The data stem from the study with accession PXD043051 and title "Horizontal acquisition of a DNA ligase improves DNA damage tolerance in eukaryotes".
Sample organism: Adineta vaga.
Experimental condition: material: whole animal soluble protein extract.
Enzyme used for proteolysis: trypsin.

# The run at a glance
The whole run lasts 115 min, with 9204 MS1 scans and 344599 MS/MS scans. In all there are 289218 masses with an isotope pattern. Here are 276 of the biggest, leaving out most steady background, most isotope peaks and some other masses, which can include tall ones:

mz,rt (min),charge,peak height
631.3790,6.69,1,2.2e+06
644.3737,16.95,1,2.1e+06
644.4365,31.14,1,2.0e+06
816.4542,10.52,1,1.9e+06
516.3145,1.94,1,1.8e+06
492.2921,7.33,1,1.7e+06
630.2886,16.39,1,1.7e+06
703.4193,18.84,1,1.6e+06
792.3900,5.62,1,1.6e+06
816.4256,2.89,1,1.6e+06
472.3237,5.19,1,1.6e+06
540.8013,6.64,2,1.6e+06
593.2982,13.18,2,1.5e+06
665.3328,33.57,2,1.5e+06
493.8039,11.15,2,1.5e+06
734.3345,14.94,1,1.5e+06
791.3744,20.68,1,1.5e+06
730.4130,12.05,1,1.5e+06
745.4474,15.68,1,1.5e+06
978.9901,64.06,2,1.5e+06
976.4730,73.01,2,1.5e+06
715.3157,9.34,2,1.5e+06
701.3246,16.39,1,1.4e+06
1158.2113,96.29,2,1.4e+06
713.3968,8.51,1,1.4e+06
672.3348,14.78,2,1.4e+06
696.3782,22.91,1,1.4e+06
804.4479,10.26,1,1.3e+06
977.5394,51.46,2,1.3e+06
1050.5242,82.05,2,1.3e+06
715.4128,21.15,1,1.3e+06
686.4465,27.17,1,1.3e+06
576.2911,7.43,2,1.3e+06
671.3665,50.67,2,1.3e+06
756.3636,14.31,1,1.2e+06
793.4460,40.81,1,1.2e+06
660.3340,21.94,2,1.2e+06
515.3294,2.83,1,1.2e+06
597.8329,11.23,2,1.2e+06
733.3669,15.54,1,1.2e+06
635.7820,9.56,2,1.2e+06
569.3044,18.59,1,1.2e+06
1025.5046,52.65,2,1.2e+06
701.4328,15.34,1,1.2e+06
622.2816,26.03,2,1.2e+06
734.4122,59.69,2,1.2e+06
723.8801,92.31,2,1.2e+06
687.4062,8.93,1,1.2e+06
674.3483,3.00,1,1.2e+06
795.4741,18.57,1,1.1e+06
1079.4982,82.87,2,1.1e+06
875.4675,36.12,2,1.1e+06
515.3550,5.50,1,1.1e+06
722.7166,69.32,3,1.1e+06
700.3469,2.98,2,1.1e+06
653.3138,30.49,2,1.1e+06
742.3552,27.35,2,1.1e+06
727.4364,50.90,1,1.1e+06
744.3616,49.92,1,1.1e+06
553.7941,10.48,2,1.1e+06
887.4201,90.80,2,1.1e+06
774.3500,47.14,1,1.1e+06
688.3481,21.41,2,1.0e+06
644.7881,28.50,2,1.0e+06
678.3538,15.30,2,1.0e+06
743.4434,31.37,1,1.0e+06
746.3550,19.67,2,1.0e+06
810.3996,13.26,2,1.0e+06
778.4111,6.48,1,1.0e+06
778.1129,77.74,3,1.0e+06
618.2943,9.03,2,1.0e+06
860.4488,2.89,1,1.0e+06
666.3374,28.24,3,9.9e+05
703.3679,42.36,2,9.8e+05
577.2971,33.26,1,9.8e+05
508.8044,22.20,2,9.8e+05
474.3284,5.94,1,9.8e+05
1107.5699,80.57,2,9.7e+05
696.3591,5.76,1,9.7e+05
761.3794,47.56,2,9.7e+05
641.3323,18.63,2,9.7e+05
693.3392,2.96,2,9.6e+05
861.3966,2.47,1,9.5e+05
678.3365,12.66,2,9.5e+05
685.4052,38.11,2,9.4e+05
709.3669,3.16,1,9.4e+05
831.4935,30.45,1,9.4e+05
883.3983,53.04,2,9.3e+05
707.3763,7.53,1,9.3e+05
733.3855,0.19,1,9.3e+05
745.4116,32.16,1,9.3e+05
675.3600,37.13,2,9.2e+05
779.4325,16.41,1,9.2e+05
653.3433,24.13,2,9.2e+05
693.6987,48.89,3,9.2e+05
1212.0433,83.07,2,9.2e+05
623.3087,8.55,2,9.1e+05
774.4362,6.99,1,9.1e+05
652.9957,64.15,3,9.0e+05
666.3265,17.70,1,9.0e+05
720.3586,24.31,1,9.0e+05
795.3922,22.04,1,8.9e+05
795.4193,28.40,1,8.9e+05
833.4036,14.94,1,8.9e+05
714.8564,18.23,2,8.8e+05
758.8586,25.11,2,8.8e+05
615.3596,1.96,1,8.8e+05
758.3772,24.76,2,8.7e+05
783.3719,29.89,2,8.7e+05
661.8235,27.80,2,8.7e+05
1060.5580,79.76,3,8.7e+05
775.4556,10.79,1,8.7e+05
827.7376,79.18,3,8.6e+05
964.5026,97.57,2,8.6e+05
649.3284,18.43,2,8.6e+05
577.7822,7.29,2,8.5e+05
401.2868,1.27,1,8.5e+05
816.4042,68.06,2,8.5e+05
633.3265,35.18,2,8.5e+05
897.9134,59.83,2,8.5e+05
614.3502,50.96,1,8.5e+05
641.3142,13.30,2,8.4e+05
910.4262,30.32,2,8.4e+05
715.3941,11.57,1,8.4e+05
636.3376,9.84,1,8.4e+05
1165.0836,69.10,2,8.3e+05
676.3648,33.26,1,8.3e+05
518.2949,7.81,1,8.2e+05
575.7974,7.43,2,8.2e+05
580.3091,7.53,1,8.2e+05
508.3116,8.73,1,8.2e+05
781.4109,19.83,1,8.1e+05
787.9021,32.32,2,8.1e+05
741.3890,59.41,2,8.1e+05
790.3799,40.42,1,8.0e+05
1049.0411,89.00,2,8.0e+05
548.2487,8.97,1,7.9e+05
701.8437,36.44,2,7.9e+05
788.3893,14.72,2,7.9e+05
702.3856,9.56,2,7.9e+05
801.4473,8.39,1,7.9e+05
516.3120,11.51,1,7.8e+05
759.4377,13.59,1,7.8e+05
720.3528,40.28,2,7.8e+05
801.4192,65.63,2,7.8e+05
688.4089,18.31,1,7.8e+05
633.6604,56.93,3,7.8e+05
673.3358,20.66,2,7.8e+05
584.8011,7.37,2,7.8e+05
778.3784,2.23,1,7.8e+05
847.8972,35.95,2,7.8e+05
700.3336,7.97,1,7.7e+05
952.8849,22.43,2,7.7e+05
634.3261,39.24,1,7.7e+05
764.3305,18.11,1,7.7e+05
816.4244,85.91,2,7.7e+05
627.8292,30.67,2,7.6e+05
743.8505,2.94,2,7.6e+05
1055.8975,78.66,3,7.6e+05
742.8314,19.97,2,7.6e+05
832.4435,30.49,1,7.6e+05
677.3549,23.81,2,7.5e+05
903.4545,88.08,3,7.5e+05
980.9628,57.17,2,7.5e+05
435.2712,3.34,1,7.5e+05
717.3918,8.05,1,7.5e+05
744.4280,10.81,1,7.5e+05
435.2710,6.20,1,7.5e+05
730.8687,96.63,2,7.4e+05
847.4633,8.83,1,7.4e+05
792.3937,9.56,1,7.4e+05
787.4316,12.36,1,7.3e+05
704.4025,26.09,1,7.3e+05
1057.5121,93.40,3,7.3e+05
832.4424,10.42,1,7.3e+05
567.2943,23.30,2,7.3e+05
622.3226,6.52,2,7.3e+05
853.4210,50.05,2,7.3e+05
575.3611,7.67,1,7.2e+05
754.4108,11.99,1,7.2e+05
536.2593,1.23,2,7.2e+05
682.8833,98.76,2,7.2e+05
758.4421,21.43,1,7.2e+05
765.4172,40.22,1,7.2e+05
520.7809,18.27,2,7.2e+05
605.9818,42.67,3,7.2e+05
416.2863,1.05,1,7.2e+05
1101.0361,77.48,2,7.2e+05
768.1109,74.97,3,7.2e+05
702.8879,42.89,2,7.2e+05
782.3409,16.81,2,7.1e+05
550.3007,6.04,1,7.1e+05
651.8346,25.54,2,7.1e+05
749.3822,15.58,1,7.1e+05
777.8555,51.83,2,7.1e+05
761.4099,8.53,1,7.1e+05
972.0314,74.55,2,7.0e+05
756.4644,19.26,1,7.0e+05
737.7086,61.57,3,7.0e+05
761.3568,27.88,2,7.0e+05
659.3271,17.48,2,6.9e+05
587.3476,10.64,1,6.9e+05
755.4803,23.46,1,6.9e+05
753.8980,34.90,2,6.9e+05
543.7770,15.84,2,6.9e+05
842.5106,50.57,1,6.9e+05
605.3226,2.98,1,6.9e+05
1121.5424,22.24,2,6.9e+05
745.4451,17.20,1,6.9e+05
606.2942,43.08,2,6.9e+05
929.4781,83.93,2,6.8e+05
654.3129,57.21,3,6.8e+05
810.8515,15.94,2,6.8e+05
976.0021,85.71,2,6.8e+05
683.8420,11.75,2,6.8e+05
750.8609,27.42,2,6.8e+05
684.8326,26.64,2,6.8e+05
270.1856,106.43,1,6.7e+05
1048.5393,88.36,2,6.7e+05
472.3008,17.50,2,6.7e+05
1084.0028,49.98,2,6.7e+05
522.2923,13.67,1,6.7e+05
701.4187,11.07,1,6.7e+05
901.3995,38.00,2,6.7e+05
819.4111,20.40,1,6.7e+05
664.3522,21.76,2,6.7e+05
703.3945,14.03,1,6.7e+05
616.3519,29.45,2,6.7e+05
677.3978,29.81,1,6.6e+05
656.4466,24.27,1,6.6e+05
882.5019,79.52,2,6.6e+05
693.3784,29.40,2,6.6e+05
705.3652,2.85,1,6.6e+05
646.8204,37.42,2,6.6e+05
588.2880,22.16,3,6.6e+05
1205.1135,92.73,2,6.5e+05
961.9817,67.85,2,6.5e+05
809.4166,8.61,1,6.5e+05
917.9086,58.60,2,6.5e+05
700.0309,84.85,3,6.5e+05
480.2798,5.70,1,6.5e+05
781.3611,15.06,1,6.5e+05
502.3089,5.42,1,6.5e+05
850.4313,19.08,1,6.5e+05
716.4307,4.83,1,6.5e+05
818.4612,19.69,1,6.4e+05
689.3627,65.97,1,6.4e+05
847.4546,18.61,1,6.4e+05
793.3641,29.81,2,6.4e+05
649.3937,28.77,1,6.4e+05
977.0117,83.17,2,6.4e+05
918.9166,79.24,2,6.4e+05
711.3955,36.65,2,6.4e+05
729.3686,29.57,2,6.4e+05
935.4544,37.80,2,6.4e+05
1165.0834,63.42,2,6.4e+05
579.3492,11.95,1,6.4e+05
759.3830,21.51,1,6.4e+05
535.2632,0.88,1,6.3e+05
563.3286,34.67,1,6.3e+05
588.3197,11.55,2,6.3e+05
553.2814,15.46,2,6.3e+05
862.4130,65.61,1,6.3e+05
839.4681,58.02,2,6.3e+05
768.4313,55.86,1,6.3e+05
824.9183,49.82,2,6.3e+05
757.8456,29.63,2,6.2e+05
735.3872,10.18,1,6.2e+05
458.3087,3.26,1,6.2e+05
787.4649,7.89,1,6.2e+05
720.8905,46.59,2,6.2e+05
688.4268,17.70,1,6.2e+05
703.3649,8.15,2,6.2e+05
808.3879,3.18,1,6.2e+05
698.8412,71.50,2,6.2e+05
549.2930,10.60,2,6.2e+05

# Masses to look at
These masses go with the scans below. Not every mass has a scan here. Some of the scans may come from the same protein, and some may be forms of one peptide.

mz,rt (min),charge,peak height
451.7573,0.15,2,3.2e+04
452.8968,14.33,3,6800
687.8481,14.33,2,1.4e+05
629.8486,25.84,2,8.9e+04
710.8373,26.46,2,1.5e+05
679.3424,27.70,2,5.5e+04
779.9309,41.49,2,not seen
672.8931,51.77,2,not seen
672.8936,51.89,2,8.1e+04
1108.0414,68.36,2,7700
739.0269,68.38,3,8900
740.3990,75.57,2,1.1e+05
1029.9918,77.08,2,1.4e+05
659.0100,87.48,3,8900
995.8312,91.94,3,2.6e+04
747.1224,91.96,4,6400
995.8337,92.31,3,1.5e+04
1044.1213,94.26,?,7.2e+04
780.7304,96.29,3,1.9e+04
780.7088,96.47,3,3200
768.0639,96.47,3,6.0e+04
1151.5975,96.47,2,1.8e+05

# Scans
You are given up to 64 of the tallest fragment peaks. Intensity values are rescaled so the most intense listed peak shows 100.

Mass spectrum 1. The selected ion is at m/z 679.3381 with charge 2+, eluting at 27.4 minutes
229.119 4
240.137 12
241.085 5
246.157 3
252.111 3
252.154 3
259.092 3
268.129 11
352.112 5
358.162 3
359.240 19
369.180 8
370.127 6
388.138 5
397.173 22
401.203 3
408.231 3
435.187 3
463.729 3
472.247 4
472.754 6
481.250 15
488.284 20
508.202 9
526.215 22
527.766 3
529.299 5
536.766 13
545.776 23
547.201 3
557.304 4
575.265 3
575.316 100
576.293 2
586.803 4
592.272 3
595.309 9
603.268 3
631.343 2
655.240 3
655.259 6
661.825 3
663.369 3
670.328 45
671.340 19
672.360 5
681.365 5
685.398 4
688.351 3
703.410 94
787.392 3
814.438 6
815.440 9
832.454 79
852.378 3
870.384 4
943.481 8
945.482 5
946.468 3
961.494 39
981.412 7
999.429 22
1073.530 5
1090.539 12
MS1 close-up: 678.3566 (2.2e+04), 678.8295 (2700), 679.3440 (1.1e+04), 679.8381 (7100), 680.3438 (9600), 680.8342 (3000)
Plausible peptides: {"[-17.0265]-QGVEEEKSELAR": 0.99}
From: T-complex protein 1 subunit beta (EDS130_LOCUS4238, A0A814DIE8, Adineta ricciae)
Peak annotations: [(246.157, "y(2)"), (359.240, "y(3)"), (488.284, "y(4)"), (575.316, "y(5)"), (703.410, "y(6)"), (832.454, "y(7)"), (961.494, "y(8)"), (481.250, "y(8) 2+"), (1090.539, "y(9)"), (545.776, "y(9) 2+"), (595.309, "y(10) 2+"), (268.129, "b(3)"), (397.173, "b(4)"), (526.215, "b(5)"), (655.259, "b(6)"), (870.384, "b(8)"), (999.429, "b(9)"), (557.304, "y(5)-H2O"), (685.398, "y(6)-H2O"), (814.438, "y(7)-H2O"), (943.481, "y(8)-H2O"), (472.247, "y(8)-H2O 2+"), (536.766, "y(9)-H2O 2+"), (508.202, "b(5)-H2O"), (852.378, "b(8)-H2O"), (981.412, "b(9)-H2O"), (240.137, "a(3)"), (369.180, "a(4)"), (670.328, "precursor-H2O 2+"), (229.119, "internal VE"), (241.085, "internal EE-H2O"), (259.092, "internal EE"), (358.162, "internal VEE"), (370.127, "internal EEE-H2O"), (388.138, "internal EEE"), (401.203, "internal SELA")]

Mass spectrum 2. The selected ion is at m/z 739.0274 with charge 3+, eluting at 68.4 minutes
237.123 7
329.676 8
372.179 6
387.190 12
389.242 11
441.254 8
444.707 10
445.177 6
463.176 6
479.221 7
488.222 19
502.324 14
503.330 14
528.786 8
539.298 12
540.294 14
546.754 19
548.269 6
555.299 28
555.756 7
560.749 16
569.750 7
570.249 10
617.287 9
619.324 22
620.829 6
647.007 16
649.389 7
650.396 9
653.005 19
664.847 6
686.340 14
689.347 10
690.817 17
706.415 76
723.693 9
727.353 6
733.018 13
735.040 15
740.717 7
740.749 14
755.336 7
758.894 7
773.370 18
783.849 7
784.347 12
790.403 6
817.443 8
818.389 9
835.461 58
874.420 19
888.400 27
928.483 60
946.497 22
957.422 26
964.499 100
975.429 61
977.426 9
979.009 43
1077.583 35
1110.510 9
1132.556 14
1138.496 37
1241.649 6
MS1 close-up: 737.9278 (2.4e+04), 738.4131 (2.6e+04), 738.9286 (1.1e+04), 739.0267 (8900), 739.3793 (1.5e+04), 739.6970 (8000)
Plausible peptides: {"RLGNNMSDSYLEEGFLLEK": 0.99}
From: T-complex protein 1 subunit beta (EDS130_LOCUS4238, A0A814DIE8, Adineta ricciae)
Peak annotations: [(389.242, "y(3)"), (502.324, "y(4)"), (649.389, "y(5)"), (706.415, "y(6)"), (835.461, "y(7)"), (964.499, "y(8)"), (1077.583, "y(9)"), (539.298, "y(9) 2+"), (620.829, "y(10) 2+"), (441.254, "b(4)"), (555.299, "b(5)"), (686.340, "b(6)"), (773.370, "b(7)"), (387.190, "b(7) 2+"), (888.400, "b(8)"), (444.707, "b(8) 2+"), (975.429, "b(9)"), (488.222, "b(9) 2+"), (1138.496, "b(10)"), (569.750, "b(10) 2+"), (690.817, "b(12) 2+"), (755.336, "b(13) 2+"), (783.849, "b(14) 2+"), (817.443, "y(7)-H2O"), (946.497, "y(8)-H2O"), (957.422, "b(9)-H2O"), (479.221, "b(9)-H2O 2+"), (560.749, "b(10)-H2O 2+"), (617.287, "b(11)-H2O 2+"), (733.018, "precursor-H2O 3+"), (372.179, "internal LEE"), (570.249, "b(10) 2+ isotope"), (784.347, "b(14) 2+ isotope")]

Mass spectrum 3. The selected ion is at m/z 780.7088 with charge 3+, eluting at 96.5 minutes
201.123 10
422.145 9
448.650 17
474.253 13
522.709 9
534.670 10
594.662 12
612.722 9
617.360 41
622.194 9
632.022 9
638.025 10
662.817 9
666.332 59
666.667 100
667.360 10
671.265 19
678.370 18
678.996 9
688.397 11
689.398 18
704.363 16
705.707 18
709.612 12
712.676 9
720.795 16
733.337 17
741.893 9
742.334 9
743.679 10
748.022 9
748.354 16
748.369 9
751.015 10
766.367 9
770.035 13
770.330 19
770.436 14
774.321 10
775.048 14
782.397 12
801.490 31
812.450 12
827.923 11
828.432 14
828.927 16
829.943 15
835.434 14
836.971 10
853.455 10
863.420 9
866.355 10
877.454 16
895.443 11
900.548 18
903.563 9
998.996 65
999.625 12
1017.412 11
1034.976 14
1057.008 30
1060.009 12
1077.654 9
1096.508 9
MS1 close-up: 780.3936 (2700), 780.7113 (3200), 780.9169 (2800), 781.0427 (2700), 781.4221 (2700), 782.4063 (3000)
Plausible peptides: {"VQDDEVGDGTTSVVVLASELLR with a calcium ion in place of two protons (+37.947 Da) (unlocalised)": 0.40}
From: T-complex protein 1 subunit beta (EDS130_LOCUS4238, A0A814DIE8, Adineta ricciae), if the peptide is right
Peak annotations: [(617.360, "y(5)"), (688.397, "y(6)"), (801.490, "y(7)"), (900.548, "y(8)"), (999.625, "y(9)"), (827.923, "y(16) 2+"), (877.454, "y(17) 2+"), (666.667, "y(19) 3+"), (1057.008, "y(20) 2+"), (775.048, "precursor-NH3 3+"), (828.432, "y(16) 2+ isotope"), (828.927, "y(16) 2+ 2nd isotope")]

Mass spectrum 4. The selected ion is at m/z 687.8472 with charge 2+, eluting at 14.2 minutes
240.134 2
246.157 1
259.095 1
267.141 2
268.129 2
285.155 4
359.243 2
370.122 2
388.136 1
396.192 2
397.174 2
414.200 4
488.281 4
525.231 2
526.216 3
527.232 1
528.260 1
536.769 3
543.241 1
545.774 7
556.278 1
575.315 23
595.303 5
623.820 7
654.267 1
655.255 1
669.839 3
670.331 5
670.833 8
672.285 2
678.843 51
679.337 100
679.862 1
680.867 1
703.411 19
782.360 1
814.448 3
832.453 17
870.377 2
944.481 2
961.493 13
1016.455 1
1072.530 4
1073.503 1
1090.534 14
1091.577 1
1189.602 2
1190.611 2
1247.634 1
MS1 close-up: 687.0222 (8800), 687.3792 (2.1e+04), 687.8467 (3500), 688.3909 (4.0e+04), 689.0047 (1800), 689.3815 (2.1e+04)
Compared with scan 1, this peptide measures about 17.02 Da heavier. The peaks in common include scan 1's y(4), y(5), y(6), y(7), y(8), y(9), y(9) 2+ and y(10) 2+. Shifted by that mass: that scan's b(3) to 285.155, b(4) to 414.200, b(5) to 543.241, b(6) to 672.285, b(9) to 1016.455.
Plausible peptides: {"QGVEEEKSELAR": 0.99}
From: T-complex protein 1 subunit beta (EDS130_LOCUS4238, A0A814DIE8, Adineta ricciae)
Peak annotations: [(246.157, "y(2)"), (359.243, "y(3)"), (488.281, "y(4)"), (575.315, "y(5)"), (703.411, "y(6)"), (832.453, "y(7)"), (961.493, "y(8)"), (1090.534, "y(9)"), (545.774, "y(9) 2+"), (1189.602, "y(10)"), (595.303, "y(10) 2+"), (623.820, "y(11) 2+"), (285.155, "b(3)"), (414.200, "b(4)"), (543.241, "b(5)"), (672.285, "b(6)"), (1016.455, "b(9)"), (814.448, "y(7)-H2O"), (944.481, "y(8)-NH3"), (1072.530, "y(9)-H2O"), (1073.503, "y(9)-NH3"), (536.769, "y(9)-H2O 2+"), (267.141, "b(3)-H2O"), (268.129, "b(3)-NH3"), (396.192, "b(4)-H2O"), (397.174, "b(4)-NH3"), (525.231, "b(5)-H2O"), (526.216, "b(5)-NH3"), (654.267, "b(6)-H2O"), (655.255, "b(6)-NH3"), (782.360, "b(7)-H2O"), (870.377, "b(8)-NH3"), (556.278, "b(10)-H2O 2+"), (678.843, "precursor-H2O 2+"), (679.337, "precursor-NH3 2+"), (259.095, "internal EE"), (370.122, "internal EEE-H2O"), (388.136, "internal EEE"), (1190.611, "y(10) isotope")]

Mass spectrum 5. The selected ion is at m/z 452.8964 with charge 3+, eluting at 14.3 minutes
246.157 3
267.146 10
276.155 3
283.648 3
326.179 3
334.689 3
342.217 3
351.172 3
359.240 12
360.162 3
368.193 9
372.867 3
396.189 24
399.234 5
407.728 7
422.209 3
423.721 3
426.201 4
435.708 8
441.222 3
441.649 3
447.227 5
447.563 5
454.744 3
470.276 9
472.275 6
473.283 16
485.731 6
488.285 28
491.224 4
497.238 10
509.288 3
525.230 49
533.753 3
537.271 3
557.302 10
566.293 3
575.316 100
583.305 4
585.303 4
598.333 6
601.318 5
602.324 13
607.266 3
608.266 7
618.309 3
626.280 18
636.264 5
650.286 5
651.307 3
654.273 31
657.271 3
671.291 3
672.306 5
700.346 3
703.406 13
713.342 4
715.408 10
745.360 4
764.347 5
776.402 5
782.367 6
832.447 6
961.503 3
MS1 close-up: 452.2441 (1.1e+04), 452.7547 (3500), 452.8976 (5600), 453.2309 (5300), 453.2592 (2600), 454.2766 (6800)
Plausible peptides: {"QGVE[-18.0106]EEKSELAR": 0.50, "QGVEE[-18.0106]EKSELAR": 0.20, "QGVEEE[-18.0106]KSELAR": 0.15}
Localization is not certain.
From: T-complex protein 1 subunit beta (EDS130_LOCUS4238, A0A814DIE8, Adineta ricciae)
Peak annotations for the first candidate: [(246.157, "y(2)"), (359.240, "y(3)"), (488.285, "y(4)"), (575.316, "y(5)"), (703.406, "y(6)"), (832.447, "y(7)"), (961.503, "y(8)"), (396.189, "b(4)"), (525.230, "b(5)"), (654.273, "b(6)"), (782.367, "b(7)"), (342.217, "y(3)-NH3"), (470.276, "y(4)-H2O"), (557.302, "y(5)-H2O"), (407.728, "y(7)-H2O 2+"), (267.146, "b(3)-H2O"), (636.264, "b(6)-H2O"), (764.347, "b(7)-H2O"), (426.201, "b(8)-H2O 2+"), (368.193, "a(4)"), (497.238, "a(5)"), (626.280, "a(6)"), (447.227, "precursor-NH3 3+"), (447.563, "precursor-NH3 3+ isotope")]

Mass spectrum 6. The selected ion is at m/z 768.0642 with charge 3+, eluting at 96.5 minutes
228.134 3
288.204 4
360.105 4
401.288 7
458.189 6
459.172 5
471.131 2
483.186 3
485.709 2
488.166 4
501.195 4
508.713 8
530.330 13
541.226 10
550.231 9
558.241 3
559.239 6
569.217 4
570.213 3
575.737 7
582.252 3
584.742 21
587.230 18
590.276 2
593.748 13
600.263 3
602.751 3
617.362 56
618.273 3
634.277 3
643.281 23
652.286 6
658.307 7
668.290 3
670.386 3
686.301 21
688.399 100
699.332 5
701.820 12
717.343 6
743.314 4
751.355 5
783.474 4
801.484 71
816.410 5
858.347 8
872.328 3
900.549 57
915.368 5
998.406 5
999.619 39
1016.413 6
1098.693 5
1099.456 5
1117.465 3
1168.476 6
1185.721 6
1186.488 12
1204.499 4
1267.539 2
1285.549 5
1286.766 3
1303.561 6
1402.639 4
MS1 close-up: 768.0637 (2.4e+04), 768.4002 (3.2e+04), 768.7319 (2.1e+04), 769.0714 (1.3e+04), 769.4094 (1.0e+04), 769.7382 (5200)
Plausible peptides: {"VQDDEVGDGTTSVVVLASELLR": 0.99}
From: T-complex protein 1 subunit beta (EDS130_LOCUS4238, A0A814DIE8, Adineta ricciae)
Peak annotations: [(288.204, "y(2)"), (401.288, "y(3)"), (530.330, "y(4)"), (617.362, "y(5)"), (688.399, "y(6)"), (801.484, "y(7)"), (900.549, "y(8)"), (999.619, "y(9)"), (1098.693, "y(10)"), (1185.721, "y(11)"), (1286.766, "y(12)"), (228.134, "b(2)"), (458.189, "b(4)"), (587.230, "b(5)"), (686.301, "b(6)"), (743.314, "b(7)"), (858.347, "b(8)"), (915.368, "b(9)"), (1016.413, "b(10)"), (1117.465, "b(11)"), (1204.499, "b(12)"), (1303.561, "b(13)"), (1402.639, "b(14)"), (670.386, "y(6)-H2O"), (783.474, "y(7)-H2O"), (569.217, "b(5)-H2O"), (668.290, "b(6)-H2O"), (998.406, "b(10)-H2O"), (1099.456, "b(11)-H2O"), (1186.488, "b(12)-H2O"), (1285.549, "b(13)-H2O"), (559.239, "a(5)"), (658.307, "a(6)"), (360.105, "internal DDE"), (459.172, "internal DDEV"), (488.166, "internal QDDE")]

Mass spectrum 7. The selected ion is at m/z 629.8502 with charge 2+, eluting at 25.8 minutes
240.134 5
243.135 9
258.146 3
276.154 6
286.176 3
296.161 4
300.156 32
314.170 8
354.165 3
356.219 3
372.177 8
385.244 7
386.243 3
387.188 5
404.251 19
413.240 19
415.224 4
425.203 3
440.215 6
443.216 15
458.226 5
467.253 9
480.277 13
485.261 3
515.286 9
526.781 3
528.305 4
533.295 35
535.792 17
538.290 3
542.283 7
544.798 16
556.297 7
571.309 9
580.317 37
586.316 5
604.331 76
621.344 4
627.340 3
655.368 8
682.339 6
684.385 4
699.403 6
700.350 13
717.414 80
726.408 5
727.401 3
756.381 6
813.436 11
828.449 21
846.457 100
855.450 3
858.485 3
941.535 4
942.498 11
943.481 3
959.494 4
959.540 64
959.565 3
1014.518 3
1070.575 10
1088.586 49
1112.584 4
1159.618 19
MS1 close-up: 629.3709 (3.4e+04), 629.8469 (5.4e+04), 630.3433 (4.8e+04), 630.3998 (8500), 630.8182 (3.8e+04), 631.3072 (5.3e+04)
Plausible peptides: {"VAELELAEKEK": 0.99}
From: T-complex protein 1 subunit beta (EDS130_LOCUS4238, A0A814DIE8, Adineta ricciae)
Peak annotations: [(276.154, "y(2)"), (404.251, "y(3)"), (533.295, "y(4)"), (604.331, "y(5)"), (717.414, "y(6)"), (846.457, "y(7)"), (959.540, "y(8)"), (480.277, "y(8) 2+"), (1088.586, "y(9)"), (544.798, "y(9) 2+"), (1159.618, "y(10)"), (580.317, "y(10) 2+"), (300.156, "b(3)"), (413.240, "b(4)"), (542.283, "b(5)"), (655.368, "b(6)"), (726.408, "b(7)"), (855.450, "b(8)"), (1112.584, "b(10)"), (258.146, "y(2)-H2O"), (386.243, "y(3)-H2O"), (515.286, "y(4)-H2O"), (586.316, "y(5)-H2O"), (699.403, "y(6)-H2O"), (828.449, "y(7)-H2O"), (415.224, "y(7)-NH3 2+"), (941.535, "y(8)-H2O"), (1070.575, "y(9)-H2O"), (535.792, "y(9)-H2O 2+"), (571.309, "y(10)-H2O 2+"), (385.244, "a(4)"), (243.135, "internal EL"), (296.161, "internal AEL-H2O"), (314.170, "internal AEL"), (354.165, "internal ELE-H2O"), (356.219, "internal LEL"), (372.177, "internal ELE"), (387.188, "internal EKE"), (443.216, "internal AELE"), (458.226, "internal AEKE"), (485.261, "internal ELEL")]

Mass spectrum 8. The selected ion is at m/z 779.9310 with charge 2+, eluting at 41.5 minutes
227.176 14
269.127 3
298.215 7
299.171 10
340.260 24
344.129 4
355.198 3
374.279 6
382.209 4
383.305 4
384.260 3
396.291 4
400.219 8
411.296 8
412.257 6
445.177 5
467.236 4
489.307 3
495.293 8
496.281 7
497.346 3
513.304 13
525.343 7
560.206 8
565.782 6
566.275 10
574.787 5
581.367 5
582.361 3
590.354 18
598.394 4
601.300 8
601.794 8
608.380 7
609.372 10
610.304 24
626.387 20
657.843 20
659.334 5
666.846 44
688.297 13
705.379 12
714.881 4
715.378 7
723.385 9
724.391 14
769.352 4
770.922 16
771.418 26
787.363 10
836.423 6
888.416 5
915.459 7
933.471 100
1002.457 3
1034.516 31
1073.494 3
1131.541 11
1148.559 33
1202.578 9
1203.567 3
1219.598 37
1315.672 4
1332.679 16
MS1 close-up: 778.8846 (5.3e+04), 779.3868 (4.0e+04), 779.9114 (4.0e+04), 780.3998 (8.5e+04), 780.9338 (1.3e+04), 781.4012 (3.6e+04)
Plausible peptides: {"ILIANTPMDTDKVK": 0.99}
From: a variant or close relative of T-complex protein 1 subunit beta (EDS130_LOCUS4238, A0A814DIE8, Adineta ricciae)
Peak annotations: [(374.279, "y(3)"), (489.307, "y(4)"), (590.354, "y(5)"), (705.379, "y(6)"), (836.423, "y(7)"), (933.471, "y(8)"), (467.236, "y(8) 2+"), (1034.516, "y(9)"), (1148.559, "y(10)"), (574.787, "y(10) 2+"), (1219.598, "y(11)"), (610.304, "y(11) 2+"), (1332.679, "y(12)"), (666.846, "y(12) 2+"), (723.385, "y(13) 2+"), (227.176, "b(2)"), (340.260, "b(3)"), (411.296, "b(4)"), (525.343, "b(5)"), (626.387, "b(6)"), (915.459, "y(8)-H2O"), (1131.541, "y(10)-NH3"), (565.782, "y(10)-H2O 2+"), (566.275, "y(10)-NH3 2+"), (1202.578, "y(11)-NH3"), (601.300, "y(11)-H2O 2+"), (601.794, "y(11)-NH3 2+"), (1315.672, "y(12)-NH3"), (657.843, "y(12)-H2O 2+"), (714.881, "y(13)-NH3 2+"), (608.380, "b(6)-H2O"), (609.372, "b(6)-NH3"), (383.305, "a(4)"), (497.346, "a(5)"), (598.394, "a(6)"), (770.922, "precursor-H2O 2+"), (771.418, "precursor-NH3 2+"), (298.215, "internal LIA"), (299.171, "internal IAN"), (344.129, "internal PMD"), (400.219, "internal IANT"), (412.257, "internal LIAN"), (445.177, "internal TPMD"), (560.206, "internal PMDTD"), (688.297, "internal PMDTDK")]

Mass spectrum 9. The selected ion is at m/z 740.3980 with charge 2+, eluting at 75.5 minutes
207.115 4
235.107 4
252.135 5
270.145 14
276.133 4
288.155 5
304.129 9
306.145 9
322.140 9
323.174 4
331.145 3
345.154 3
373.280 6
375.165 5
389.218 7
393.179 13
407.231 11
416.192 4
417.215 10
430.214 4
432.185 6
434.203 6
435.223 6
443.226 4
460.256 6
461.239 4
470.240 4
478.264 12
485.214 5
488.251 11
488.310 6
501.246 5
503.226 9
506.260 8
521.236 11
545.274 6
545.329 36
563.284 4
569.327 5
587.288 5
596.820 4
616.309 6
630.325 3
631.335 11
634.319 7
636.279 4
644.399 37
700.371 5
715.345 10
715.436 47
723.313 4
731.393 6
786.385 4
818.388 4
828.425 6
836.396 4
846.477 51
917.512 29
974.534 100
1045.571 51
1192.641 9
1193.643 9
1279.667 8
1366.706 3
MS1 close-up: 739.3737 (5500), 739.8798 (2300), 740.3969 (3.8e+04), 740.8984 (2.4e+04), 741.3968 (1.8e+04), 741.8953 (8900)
Plausible peptides: {"LSSFAGAMAVGDLIK": 0.99}
From: T-complex protein 1 subunit beta (EDS130_LOCUS4238, A0A814DIE8, Adineta ricciae)
Peak annotations: [(373.280, "y(3)"), (488.310, "y(4)"), (545.329, "y(5)"), (644.399, "y(6)"), (715.436, "y(7)"), (846.477, "y(8)"), (917.512, "y(9)"), (974.534, "y(10)"), (1045.571, "y(11)"), (1192.641, "y(12)"), (596.820, "y(12) 2+"), (1279.667, "y(13)"), (1366.706, "y(14)"), (288.155, "b(3)"), (435.223, "b(4)"), (506.260, "b(5)"), (563.284, "b(6)"), (634.319, "b(7)"), (836.396, "b(9)"), (631.335, "y(13)-H2O 2+"), (270.145, "b(3)-H2O"), (417.215, "b(4)-H2O"), (488.251, "b(5)-H2O"), (545.274, "b(6)-H2O"), (616.309, "b(7)-H2O"), (818.388, "b(9)-H2O"), (407.231, "a(4)"), (478.264, "a(5)"), (731.393, "precursor-H2O 2+"), (235.107, "internal SF"), (276.133, "internal FAG"), (304.129, "internal SSF-H2O"), (306.145, "internal SFA"), (322.140, "internal SSF"), (331.145, "internal AGAM"), (393.179, "internal SSFA"), (1193.643, "y(12) isotope")]

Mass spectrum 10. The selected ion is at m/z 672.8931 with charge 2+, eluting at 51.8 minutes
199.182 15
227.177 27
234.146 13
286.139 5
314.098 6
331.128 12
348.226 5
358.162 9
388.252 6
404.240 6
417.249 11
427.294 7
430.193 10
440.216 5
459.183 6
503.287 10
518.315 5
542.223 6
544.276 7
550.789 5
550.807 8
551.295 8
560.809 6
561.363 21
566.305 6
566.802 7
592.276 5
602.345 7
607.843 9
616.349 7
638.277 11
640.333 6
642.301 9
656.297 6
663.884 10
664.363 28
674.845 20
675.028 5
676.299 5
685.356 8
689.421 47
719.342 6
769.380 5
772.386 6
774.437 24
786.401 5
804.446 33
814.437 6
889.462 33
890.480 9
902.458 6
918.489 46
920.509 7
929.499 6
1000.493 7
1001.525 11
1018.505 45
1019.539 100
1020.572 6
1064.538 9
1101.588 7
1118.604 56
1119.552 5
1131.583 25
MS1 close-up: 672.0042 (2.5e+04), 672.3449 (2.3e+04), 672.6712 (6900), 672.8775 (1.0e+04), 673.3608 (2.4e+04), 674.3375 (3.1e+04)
Plausible peptides: {"LLVTNDGATILSK": 0.99}
From: T-complex protein 1 subunit beta (EDS130_LOCUS4238, A0A814DIE8, Adineta ricciae)
Peak annotations: [(234.146, "y(2)"), (561.363, "y(5)"), (689.421, "y(7)"), (804.446, "y(8)"), (918.489, "y(9)"), (1019.539, "y(10)"), (1118.604, "y(11)"), (616.349, "y(12) 2+"), (227.177, "b(2)"), (427.294, "b(4)"), (1001.525, "y(10)-H2O"), (1101.588, "y(11)-NH3"), (550.807, "y(11)-H2O 2+"), (551.295, "y(11)-NH3 2+"), (607.843, "y(12)-NH3 2+"), (199.182, "a(2)"), (663.884, "precursor-H2O 2+"), (331.128, "internal TND"), (430.193, "internal VTND")]

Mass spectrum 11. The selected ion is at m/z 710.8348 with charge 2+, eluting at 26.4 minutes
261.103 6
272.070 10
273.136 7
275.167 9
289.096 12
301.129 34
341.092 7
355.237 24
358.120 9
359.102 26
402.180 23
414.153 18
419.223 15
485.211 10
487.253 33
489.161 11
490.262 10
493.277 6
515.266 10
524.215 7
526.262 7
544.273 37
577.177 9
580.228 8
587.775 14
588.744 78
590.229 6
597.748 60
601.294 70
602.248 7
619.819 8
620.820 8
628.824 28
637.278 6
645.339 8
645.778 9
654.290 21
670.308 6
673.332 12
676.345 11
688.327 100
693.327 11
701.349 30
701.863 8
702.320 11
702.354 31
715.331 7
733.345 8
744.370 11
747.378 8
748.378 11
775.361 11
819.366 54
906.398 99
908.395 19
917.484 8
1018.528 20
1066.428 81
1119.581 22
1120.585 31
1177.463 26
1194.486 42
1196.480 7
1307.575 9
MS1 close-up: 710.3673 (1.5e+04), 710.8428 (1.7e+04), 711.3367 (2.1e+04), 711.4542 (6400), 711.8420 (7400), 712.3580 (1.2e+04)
Plausible peptides: {"ILQC[+57.0215]SMSGGPDAGK": 0.99}
From: T-complex protein 1 subunit beta (EDS130_LOCUS4238, A0A814DIE8, Adineta ricciae)
Peak annotations: [(487.253, "y(5)"), (544.273, "y(6)"), (601.294, "y(7)"), (688.327, "y(8)"), (819.366, "y(9)"), (906.398, "y(10)"), (1066.428, "y(11)"), (1194.486, "y(12)"), (597.748, "y(12) 2+"), (1307.575, "y(13)"), (654.290, "y(13) 2+"), (355.237, "b(3)"), (515.266, "b(4)"), (733.345, "b(6)"), (526.262, "y(6)-H2O"), (670.308, "y(8)-H2O"), (1177.463, "y(12)-NH3"), (588.744, "y(12)-H2O 2+"), (645.778, "y(13)-NH3 2+"), (715.331, "b(6)-H2O"), (702.320, "precursor-NH3 2+"), (261.103, "internal QC[+57.0215]-CO"), (289.096, "internal QC[+57.0215]"), (402.180, "internal LQC[+57.0215]")]

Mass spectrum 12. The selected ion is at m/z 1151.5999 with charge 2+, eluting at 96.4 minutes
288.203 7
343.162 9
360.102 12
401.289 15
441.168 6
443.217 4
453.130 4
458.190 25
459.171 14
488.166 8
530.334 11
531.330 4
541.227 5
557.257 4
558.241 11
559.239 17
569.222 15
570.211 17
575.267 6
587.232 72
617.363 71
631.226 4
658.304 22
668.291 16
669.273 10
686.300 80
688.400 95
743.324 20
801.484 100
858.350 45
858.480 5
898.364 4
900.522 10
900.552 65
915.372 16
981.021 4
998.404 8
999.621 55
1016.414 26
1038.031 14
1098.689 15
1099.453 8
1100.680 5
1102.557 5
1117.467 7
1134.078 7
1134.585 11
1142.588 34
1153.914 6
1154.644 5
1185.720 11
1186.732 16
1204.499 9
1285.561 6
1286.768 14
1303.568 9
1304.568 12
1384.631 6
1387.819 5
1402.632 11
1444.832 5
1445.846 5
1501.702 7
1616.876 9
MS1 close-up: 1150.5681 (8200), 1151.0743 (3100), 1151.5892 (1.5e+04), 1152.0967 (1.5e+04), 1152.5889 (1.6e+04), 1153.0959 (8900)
The same neutral mass as scan 6, at another charge and at about the same time. Recurring here: scan 6's y(5), y(6), y(7), y(8), y(9), y(10), y(11) and y(12).
Plausible peptides: {"VQDDEVGDGTTSVVVLASELLR": 0.99}
From: T-complex protein 1 subunit beta (EDS130_LOCUS4238, A0A814DIE8, Adineta ricciae)
Peak annotations: [(288.203, "y(2)"), (401.289, "y(3)"), (530.334, "y(4)"), (617.363, "y(5)"), (688.400, "y(6)"), (801.484, "y(7)"), (900.552, "y(8)"), (999.621, "y(9)"), (1098.689, "y(10)"), (1185.720, "y(11)"), (1286.768, "y(12)"), (1387.819, "y(13)"), (1444.832, "y(14)"), (1616.876, "y(16)"), (858.480, "y(17) 2+"), (1038.031, "y(20) 2+"), (343.162, "b(3)"), (458.190, "b(4)"), (587.232, "b(5)"), (686.300, "b(6)"), (743.324, "b(7)"), (858.350, "b(8)"), (915.372, "b(9)"), (1016.414, "b(10)"), (1117.467, "b(11)"), (1204.499, "b(12)"), (1303.568, "b(13)"), (1402.632, "b(14)"), (1501.702, "b(15)"), (441.168, "b(4)-NH3"), (569.222, "b(5)-H2O"), (570.211, "b(5)-NH3"), (668.291, "b(6)-H2O"), (669.273, "b(6)-NH3"), (998.404, "b(10)-H2O"), (1099.453, "b(11)-H2O"), (1285.561, "b(13)-H2O"), (1384.631, "b(14)-H2O"), (559.239, "a(5)"), (658.304, "a(6)"), (1142.588, "precursor-H2O 2+"), (360.102, "internal DDE"), (459.171, "internal DDEV"), (488.166, "internal QDDE"), (1186.732, "y(11) isotope"), (1304.568, "b(13) isotope"), (1445.846, "y(14) isotope")]

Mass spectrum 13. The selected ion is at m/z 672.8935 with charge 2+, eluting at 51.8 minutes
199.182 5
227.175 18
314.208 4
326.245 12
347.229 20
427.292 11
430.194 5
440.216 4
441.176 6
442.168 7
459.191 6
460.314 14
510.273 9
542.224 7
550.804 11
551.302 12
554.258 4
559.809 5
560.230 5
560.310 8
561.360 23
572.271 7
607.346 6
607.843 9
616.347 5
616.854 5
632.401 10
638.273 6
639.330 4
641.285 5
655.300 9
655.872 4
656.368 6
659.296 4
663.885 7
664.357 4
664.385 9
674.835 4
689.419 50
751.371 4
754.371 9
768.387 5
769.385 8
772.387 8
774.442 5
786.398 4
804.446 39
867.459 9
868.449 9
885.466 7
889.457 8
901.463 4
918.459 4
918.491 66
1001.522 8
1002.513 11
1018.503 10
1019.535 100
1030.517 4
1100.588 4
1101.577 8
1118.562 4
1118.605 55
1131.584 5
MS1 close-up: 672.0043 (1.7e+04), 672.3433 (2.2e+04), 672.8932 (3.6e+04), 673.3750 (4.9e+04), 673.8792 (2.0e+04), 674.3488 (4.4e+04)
The same precursor as scan 10 and at about the same time. Shared peaks include scan 10's b(4), y(5), y(7), y(8), y(9), y(10), y(11) and y(12) 2+.
Plausible peptides: {"LLVTNDGATILSK": 0.99}
From: T-complex protein 1 subunit beta (EDS130_LOCUS4238, A0A814DIE8, Adineta ricciae)
Peak annotations: [(347.229, "y(3)"), (460.314, "y(4)"), (561.360, "y(5)"), (632.401, "y(6)"), (689.419, "y(7)"), (804.446, "y(8)"), (918.491, "y(9)"), (1019.535, "y(10)"), (510.273, "y(10) 2+"), (1118.605, "y(11)"), (559.809, "y(11) 2+"), (616.347, "y(12) 2+"), (227.175, "b(2)"), (326.245, "b(3)"), (427.292, "b(4)"), (656.368, "b(6)"), (885.466, "b(9)"), (901.463, "y(9)-NH3"), (1001.522, "y(10)-H2O"), (1002.513, "y(10)-NH3"), (1100.588, "y(11)-H2O"), (1101.577, "y(11)-NH3"), (550.804, "y(11)-H2O 2+"), (607.346, "y(12)-H2O 2+"), (607.843, "y(12)-NH3 2+"), (639.330, "b(6)-NH3"), (867.459, "b(9)-H2O"), (868.449, "b(9)-NH3"), (199.182, "a(2)"), (663.885, "precursor-H2O 2+"), (664.385, "precursor-NH3 2+"), (314.208, "internal LVT"), (430.194, "internal VTND"), (551.302, "y(11)-H2O 2+ isotope"), (616.854, "y(12) 2+ isotope")]

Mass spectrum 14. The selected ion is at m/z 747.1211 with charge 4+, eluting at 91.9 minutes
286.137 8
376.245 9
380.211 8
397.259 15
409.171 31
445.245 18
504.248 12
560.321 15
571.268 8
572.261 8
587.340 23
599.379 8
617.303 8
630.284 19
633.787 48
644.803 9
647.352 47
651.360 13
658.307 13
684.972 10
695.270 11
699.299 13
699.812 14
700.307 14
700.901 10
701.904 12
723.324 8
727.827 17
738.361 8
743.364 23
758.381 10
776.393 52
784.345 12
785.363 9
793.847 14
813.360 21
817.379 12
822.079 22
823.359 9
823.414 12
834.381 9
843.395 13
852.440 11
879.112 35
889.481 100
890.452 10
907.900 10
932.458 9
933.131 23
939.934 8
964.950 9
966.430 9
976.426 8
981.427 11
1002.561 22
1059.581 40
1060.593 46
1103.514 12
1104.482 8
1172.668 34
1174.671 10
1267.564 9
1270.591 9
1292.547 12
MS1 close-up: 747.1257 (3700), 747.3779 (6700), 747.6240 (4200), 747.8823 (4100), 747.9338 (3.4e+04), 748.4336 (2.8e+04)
Plausible peptides: no reliable match

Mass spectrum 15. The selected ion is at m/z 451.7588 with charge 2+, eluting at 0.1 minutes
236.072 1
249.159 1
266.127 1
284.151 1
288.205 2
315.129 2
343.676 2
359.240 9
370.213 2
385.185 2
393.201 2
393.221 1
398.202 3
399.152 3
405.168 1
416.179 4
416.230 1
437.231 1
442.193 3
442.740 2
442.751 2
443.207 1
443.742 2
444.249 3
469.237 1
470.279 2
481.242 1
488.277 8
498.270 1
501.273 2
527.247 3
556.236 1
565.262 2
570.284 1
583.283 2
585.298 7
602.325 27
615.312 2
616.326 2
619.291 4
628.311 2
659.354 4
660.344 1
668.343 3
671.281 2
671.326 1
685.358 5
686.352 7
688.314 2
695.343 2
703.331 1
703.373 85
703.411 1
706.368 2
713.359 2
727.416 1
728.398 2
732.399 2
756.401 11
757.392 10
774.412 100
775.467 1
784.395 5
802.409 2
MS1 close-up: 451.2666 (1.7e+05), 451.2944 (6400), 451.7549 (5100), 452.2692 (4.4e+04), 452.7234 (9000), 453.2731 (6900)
Plausible peptides: {"KATNEALR": 0.99}
From: T-complex protein 1 subunit beta (EDS130_LOCUS4238, A0A814DIE8, Adineta ricciae)
Peak annotations: [(288.205, "y(2)"), (359.240, "y(3)"), (488.277, "y(4)"), (602.325, "y(5)"), (703.373, "y(6)"), (774.412, "y(7)"), (615.312, "b(6)"), (728.398, "b(7)"), (470.279, "y(4)-H2O"), (585.298, "y(5)-NH3"), (685.358, "y(6)-H2O"), (686.352, "y(6)-NH3"), (343.676, "y(6)-NH3 2+"), (756.401, "y(7)-H2O"), (757.392, "y(7)-NH3"), (398.202, "b(4)-NH3"), (527.247, "b(5)-NH3"), (442.751, "precursor-H2O 2+"), (315.129, "internal NEA"), (416.179, "internal ATNE")]

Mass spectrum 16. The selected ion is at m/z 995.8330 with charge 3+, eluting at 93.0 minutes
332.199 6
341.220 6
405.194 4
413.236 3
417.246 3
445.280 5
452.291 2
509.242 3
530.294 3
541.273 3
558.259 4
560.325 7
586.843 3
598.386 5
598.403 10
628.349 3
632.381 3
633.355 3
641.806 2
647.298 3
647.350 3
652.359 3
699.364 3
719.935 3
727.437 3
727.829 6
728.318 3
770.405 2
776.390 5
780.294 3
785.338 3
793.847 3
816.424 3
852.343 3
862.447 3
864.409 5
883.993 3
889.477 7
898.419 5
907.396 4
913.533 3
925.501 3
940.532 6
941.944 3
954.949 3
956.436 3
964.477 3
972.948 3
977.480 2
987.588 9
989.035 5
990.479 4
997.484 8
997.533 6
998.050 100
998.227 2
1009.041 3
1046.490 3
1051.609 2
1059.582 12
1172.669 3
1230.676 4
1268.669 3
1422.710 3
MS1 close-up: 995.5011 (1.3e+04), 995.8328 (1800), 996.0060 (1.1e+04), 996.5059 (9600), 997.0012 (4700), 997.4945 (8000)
Plausible peptides: unassigned

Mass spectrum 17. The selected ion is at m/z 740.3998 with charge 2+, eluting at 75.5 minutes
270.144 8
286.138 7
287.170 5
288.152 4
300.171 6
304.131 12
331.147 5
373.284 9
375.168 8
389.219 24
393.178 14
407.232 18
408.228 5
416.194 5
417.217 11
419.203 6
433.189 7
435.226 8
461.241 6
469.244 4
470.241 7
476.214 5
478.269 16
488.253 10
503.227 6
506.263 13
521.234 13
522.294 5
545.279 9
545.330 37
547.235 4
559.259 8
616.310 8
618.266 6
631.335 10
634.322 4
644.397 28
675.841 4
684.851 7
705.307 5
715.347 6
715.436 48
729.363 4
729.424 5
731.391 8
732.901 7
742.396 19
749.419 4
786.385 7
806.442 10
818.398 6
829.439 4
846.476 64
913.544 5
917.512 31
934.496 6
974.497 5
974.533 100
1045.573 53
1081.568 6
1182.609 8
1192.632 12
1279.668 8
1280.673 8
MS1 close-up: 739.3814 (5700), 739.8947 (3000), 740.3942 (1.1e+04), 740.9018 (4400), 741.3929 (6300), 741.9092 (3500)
Same precursor as scan 9 and at about the same time. Shared peaks include that scan's y(6), y(7), y(8), y(9), y(10), y(11), y(12) and y(13).
Plausible peptides: {"LSSFAGAMAVGDLIK": 0.99}
From: T-complex protein 1 subunit beta (EDS130_LOCUS4238, A0A814DIE8, Adineta ricciae)
Peak annotations: [(373.284, "y(3)"), (545.330, "y(5)"), (644.397, "y(6)"), (715.436, "y(7)"), (846.476, "y(8)"), (917.512, "y(9)"), (974.533, "y(10)"), (1045.573, "y(11)"), (1192.632, "y(12)"), (1279.668, "y(13)"), (288.152, "b(3)"), (435.226, "b(4)"), (506.263, "b(5)"), (634.322, "b(7)"), (829.439, "y(8)-NH3"), (631.335, "y(13)-H2O 2+"), (270.144, "b(3)-H2O"), (417.217, "b(4)-H2O"), (488.253, "b(5)-H2O"), (545.279, "b(6)-H2O"), (616.310, "b(7)-H2O"), (818.398, "b(9)-H2O"), (407.232, "a(4)"), (478.269, "a(5)"), (731.391, "precursor-H2O 2+"), (286.138, "internal GDL"), (393.178, "internal SSFA"), (1280.673, "y(13) isotope")]
Likely interfering peptide: IWTFQGNLVFEK, charge 2, m/z 741.40; its peaks: b(2) 300.171, y(4) 522.294, y(6) 749.419, y(7) 806.442, y(8) 934.496, y(9) 1081.568, y(10) 1182.609

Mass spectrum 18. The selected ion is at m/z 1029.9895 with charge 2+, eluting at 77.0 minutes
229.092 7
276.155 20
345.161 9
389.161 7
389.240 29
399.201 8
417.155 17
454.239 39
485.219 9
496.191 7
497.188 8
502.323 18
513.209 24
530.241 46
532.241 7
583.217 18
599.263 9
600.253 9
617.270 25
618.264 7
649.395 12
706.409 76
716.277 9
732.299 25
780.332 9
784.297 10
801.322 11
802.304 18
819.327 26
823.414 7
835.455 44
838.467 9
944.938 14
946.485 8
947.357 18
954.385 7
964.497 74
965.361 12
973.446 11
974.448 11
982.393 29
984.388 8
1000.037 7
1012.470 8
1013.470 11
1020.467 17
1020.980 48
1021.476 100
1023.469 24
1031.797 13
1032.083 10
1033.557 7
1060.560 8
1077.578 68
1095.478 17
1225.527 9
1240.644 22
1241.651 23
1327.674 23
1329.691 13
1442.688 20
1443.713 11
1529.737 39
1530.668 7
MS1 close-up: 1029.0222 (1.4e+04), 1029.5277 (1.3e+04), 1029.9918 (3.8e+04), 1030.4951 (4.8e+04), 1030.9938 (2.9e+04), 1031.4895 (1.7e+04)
Compared with scan 2, this peptide measures about 156.10 Da lighter. Shared peaks include scan 2's y(3), y(4), y(5), y(6), y(7), y(8) and y(9). Shifted by that mass: scan 2's b(5) to 399.201 (b(4) here), b(6) to 530.241 (b(5) here), b(7) to 617.270 (b(6) here), b(8) to 732.299 (b(7) here), b(9) to 819.327 (b(8) here).
Plausible peptides: {"LGNNMSDSYLEEGFLLEK": 0.99}
From: T-complex protein 1 subunit beta (EDS130_LOCUS4238, A0A814DIE8, Adineta ricciae)
Peak annotations: [(276.155, "y(2)"), (389.240, "y(3)"), (502.323, "y(4)"), (649.395, "y(5)"), (706.409, "y(6)"), (835.455, "y(7)"), (964.497, "y(8)"), (1077.578, "y(9)"), (1240.644, "y(10)"), (1327.674, "y(11)"), (1442.688, "y(12)"), (1529.737, "y(13)"), (944.938, "y(16) 2+"), (973.446, "y(17) 2+"), (399.201, "b(4)"), (530.241, "b(5)"), (617.270, "b(6)"), (732.299, "b(7)"), (819.327, "b(8)"), (982.393, "b(9)"), (1095.478, "b(10)"), (946.485, "y(8)-H2O"), (1060.560, "y(9)-NH3"), (513.209, "b(5)-NH3"), (599.263, "b(6)-H2O"), (801.322, "b(8)-H2O"), (802.304, "b(8)-NH3"), (965.361, "b(9)-NH3"), (1020.980, "precursor-H2O 2+"), (1021.476, "precursor-NH3 2+"), (229.092, "internal NN"), (417.155, "internal GNNM"), (1241.651, "y(10) isotope")]

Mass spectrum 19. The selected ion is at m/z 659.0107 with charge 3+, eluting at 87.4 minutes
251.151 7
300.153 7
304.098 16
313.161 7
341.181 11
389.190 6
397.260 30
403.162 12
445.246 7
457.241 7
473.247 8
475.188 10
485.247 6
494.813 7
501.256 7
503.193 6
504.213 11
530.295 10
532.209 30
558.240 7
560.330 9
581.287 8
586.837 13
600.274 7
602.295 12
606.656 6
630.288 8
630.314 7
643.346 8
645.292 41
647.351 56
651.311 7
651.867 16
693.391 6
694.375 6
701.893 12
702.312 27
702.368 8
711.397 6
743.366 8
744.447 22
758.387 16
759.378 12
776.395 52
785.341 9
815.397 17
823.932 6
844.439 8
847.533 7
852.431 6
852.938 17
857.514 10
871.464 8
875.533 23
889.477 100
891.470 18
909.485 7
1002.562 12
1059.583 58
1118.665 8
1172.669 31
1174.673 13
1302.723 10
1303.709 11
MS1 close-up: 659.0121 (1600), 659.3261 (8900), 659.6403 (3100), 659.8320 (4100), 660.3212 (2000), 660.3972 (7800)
Plausible peptides: no confident match

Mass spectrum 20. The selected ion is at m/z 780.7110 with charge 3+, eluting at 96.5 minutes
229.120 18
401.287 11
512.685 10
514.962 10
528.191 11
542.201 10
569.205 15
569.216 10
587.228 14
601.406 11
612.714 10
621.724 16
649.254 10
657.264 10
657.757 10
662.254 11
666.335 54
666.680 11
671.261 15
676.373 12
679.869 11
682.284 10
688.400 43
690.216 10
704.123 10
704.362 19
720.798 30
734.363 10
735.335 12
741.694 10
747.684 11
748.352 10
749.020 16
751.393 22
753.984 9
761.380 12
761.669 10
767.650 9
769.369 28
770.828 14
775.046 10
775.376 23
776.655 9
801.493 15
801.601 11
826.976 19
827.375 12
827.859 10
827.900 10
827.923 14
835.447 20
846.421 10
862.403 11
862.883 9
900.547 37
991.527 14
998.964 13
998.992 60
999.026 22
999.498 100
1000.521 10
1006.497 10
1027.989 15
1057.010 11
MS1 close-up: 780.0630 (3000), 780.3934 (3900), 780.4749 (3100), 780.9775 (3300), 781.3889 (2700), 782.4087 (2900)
Plausible peptides: {"VQDDEVGDGTTSVVVLASELLR, carrying a calcium ion in place of two protons (+37.947 Da) at an undetermined site": 0.40}
From: T-complex protein 1 subunit beta (EDS130_LOCUS4238, A0A814DIE8, Adineta ricciae), if the peptide is right
Peak annotations: [(401.287, "y(3)"), (688.400, "y(6)"), (801.493, "y(7)"), (900.547, "y(8)"), (827.923, "y(16) 2+"), (999.498, "y(19) 2+"), (1057.010, "y(20) 2+"), (587.228, "b(5)"), (569.216, "b(5)-H2O"), (775.046, "precursor-NH3 3+"), (775.376, "precursor-NH3 3+ isotope")]

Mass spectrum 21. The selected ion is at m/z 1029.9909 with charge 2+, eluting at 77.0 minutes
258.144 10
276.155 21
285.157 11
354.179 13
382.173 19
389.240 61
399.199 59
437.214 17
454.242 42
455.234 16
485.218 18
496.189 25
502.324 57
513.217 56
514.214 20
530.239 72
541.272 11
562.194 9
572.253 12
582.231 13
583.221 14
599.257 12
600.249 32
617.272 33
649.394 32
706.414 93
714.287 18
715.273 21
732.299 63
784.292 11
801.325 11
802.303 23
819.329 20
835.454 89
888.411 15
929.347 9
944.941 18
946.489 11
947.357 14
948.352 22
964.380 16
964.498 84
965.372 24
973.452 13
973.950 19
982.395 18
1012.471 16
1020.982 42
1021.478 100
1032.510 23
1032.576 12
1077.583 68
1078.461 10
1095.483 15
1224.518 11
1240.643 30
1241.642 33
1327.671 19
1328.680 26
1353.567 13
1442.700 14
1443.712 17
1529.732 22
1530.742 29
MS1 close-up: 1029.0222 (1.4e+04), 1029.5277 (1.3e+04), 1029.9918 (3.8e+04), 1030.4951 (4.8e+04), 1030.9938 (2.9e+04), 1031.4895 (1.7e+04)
The same precursor as scan 18 and at about the same time. Shared peaks include that scan's y(8), y(9), y(10), y(11), y(12), y(13), y(16) 2+ and y(17) 2+.
Plausible peptides: {"LGNNMSDSYLEEGFLLEK": 0.99}
From: T-complex protein 1 subunit beta (EDS130_LOCUS4238, A0A814DIE8, Adineta ricciae)
Peak annotations: [(276.155, "y(2)"), (389.240, "y(3)"), (502.324, "y(4)"), (649.394, "y(5)"), (706.414, "y(6)"), (835.454, "y(7)"), (964.498, "y(8)"), (1077.583, "y(9)"), (1240.643, "y(10)"), (1327.671, "y(11)"), (1442.700, "y(12)"), (1529.732, "y(13)"), (944.941, "y(16) 2+"), (973.452, "y(17) 2+"), (285.157, "b(3)"), (399.199, "b(4)"), (530.239, "b(5)"), (617.272, "b(6)"), (732.299, "b(7)"), (819.329, "b(8)"), (982.395, "b(9)"), (1095.483, "b(10)"), (1224.518, "b(11)"), (1353.567, "b(12)"), (258.144, "y(2)-H2O"), (946.489, "y(8)-H2O"), (382.173, "b(4)-NH3"), (513.217, "b(5)-NH3"), (599.257, "b(6)-H2O"), (600.249, "b(6)-NH3"), (714.287, "b(7)-H2O"), (715.273, "b(7)-NH3"), (801.325, "b(8)-H2O"), (802.303, "b(8)-NH3"), (964.380, "b(9)-H2O"), (965.372, "b(9)-NH3"), (1078.461, "b(10)-NH3"), (1020.982, "precursor-H2O 2+"), (1021.478, "precursor-NH3 2+"), (973.950, "y(17) 2+ isotope"), (1241.642, "y(10) isotope"), (1328.680, "y(11) isotope"), (1443.712, "y(12) isotope"), (1530.742, "y(13) isotope")]

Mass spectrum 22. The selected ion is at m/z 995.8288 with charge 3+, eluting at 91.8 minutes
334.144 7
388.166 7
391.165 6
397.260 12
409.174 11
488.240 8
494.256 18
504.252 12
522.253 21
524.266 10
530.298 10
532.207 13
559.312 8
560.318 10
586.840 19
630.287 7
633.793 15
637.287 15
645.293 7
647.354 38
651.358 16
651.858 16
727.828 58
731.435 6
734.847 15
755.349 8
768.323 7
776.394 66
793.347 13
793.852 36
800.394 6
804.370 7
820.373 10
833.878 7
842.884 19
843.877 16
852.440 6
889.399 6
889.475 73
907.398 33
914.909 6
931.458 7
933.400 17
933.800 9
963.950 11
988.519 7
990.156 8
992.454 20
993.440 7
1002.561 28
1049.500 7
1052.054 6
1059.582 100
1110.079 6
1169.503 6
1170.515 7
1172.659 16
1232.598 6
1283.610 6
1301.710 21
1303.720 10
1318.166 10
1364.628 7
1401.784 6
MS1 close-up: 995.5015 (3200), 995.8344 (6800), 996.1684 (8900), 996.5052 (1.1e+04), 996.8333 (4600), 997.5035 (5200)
Plausible peptides: not identified

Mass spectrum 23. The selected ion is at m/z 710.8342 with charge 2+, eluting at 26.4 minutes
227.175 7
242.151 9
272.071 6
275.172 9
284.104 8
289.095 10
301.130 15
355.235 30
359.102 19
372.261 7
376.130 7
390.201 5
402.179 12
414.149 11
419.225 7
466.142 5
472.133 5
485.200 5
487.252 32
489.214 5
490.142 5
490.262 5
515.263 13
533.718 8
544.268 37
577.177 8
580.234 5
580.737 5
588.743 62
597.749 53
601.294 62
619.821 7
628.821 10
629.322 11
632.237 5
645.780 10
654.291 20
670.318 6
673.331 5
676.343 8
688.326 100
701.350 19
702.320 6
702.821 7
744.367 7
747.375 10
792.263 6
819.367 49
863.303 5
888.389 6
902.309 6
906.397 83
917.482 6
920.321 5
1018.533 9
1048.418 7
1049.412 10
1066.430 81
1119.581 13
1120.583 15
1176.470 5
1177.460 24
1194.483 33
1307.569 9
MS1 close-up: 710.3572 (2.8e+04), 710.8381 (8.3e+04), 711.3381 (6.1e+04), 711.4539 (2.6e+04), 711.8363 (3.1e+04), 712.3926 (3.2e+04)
The same precursor as scan 11 and at about the same time. The peaks in common include scan 11's y(8), y(9), y(10), y(11), y(12), y(12) 2+, y(13) and y(13) 2+.
Plausible peptides: {"ILQC[+57.0215]SMSGGPDAGK": 0.99}
From: T-complex protein 1 subunit beta (EDS130_LOCUS4238, A0A814DIE8, Adineta ricciae)
Peak annotations: [(275.172, "y(3)"), (390.201, "y(4)"), (487.252, "y(5)"), (544.268, "y(6)"), (601.294, "y(7)"), (688.326, "y(8)"), (819.367, "y(9)"), (906.397, "y(10)"), (1066.430, "y(11)"), (533.718, "y(11) 2+"), (1194.483, "y(12)"), (597.749, "y(12) 2+"), (1307.569, "y(13)"), (654.291, "y(13) 2+"), (227.175, "b(2)"), (355.235, "b(3)"), (515.263, "b(4)"), (670.318, "y(8)-H2O"), (888.389, "y(10)-H2O"), (1048.418, "y(11)-H2O"), (1049.412, "y(11)-NH3"), (1176.470, "y(12)-H2O"), (1177.460, "y(12)-NH3"), (588.743, "y(12)-H2O 2+"), (645.780, "y(13)-NH3 2+"), (702.320, "precursor-NH3 2+"), (242.151, "internal LQ"), (289.095, "internal QC[+57.0215]"), (376.130, "internal QC[+57.0215]S"), (402.179, "internal LQC[+57.0215]"), (466.142, "internal C[+57.0215]SMS"), (489.214, "internal LQC[+57.0215]S"), (702.821, "precursor-NH3 2+ isotope")]

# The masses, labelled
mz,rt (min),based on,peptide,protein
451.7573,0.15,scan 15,KATNEALR,T-complex protein 1 subunit beta (A0A814DIE8)
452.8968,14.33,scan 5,QGVE[-18.0106]EEKSELAR (site uncertain),T-complex protein 1 subunit beta (A0A814DIE8)
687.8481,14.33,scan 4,QGVEEEKSELAR,T-complex protein 1 subunit beta (A0A814DIE8)
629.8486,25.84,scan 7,VAELELAEKEK,T-complex protein 1 subunit beta (A0A814DIE8)
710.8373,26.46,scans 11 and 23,ILQC[+57.0215]SMSGGPDAGK,T-complex protein 1 subunit beta (A0A814DIE8)
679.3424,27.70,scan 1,[-17.0265]-QGVEEEKSELAR,T-complex protein 1 subunit beta (A0A814DIE8)
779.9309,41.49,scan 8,ILIANTPMDTDKVK,a variant or close relative of T-complex protein 1 subunit beta (A0A814DIE8)
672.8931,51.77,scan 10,LLVTNDGATILSK,T-complex protein 1 subunit beta (A0A814DIE8)
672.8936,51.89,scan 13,LLVTNDGATILSK,T-complex protein 1 subunit beta (A0A814DIE8)
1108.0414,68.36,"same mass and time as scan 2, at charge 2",RLGNNMSDSYLEEGFLLEK,T-complex protein 1 subunit beta (A0A814DIE8)
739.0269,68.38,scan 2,RLGNNMSDSYLEEGFLLEK,T-complex protein 1 subunit beta (A0A814DIE8)
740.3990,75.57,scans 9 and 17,LSSFAGAMAVGDLIK,T-complex protein 1 subunit beta (A0A814DIE8)
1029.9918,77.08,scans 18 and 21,LGNNMSDSYLEEGFLLEK,T-complex protein 1 subunit beta (A0A814DIE8)
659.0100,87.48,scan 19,unknown,-
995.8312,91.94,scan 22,unknown,-
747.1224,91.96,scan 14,unknown,-
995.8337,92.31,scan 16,unknown,-
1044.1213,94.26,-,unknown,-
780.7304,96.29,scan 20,VQDDEVGDGTTSVVVLASELLR with a calcium ion in place of two protons (+37.947 Da) (unlocalised) (only a guess),"T-complex protein 1 subunit beta (A0A814DIE8), if the peptide is right"
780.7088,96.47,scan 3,"VQDDEVGDGTTSVVVLASELLR and a calcium ion in place of two protons (+37.947 Da), position not fixed by the fragments (only a guess)","T-complex protein 1 subunit beta (A0A814DIE8), if the peptide is right"
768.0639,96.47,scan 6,VQDDEVGDGTTSVVVLASELLR,T-complex protein 1 subunit beta (A0A814DIE8)
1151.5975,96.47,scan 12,VQDDEVGDGTTSVVVLASELLR,T-complex protein 1 subunit beta (A0A814DIE8)

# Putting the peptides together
- Scans 1, 2, 4, 5, 6, 7, 8, 9, 10, 11, 12, 13, 15, 17, 18, 21 and 23: 10 peptides of T-complex protein 1 subunit beta (EDS130_LOCUS4238, A0A814DIE8, Adineta ricciae) or of its close relatives. Scans 3 and 20 may belong here too.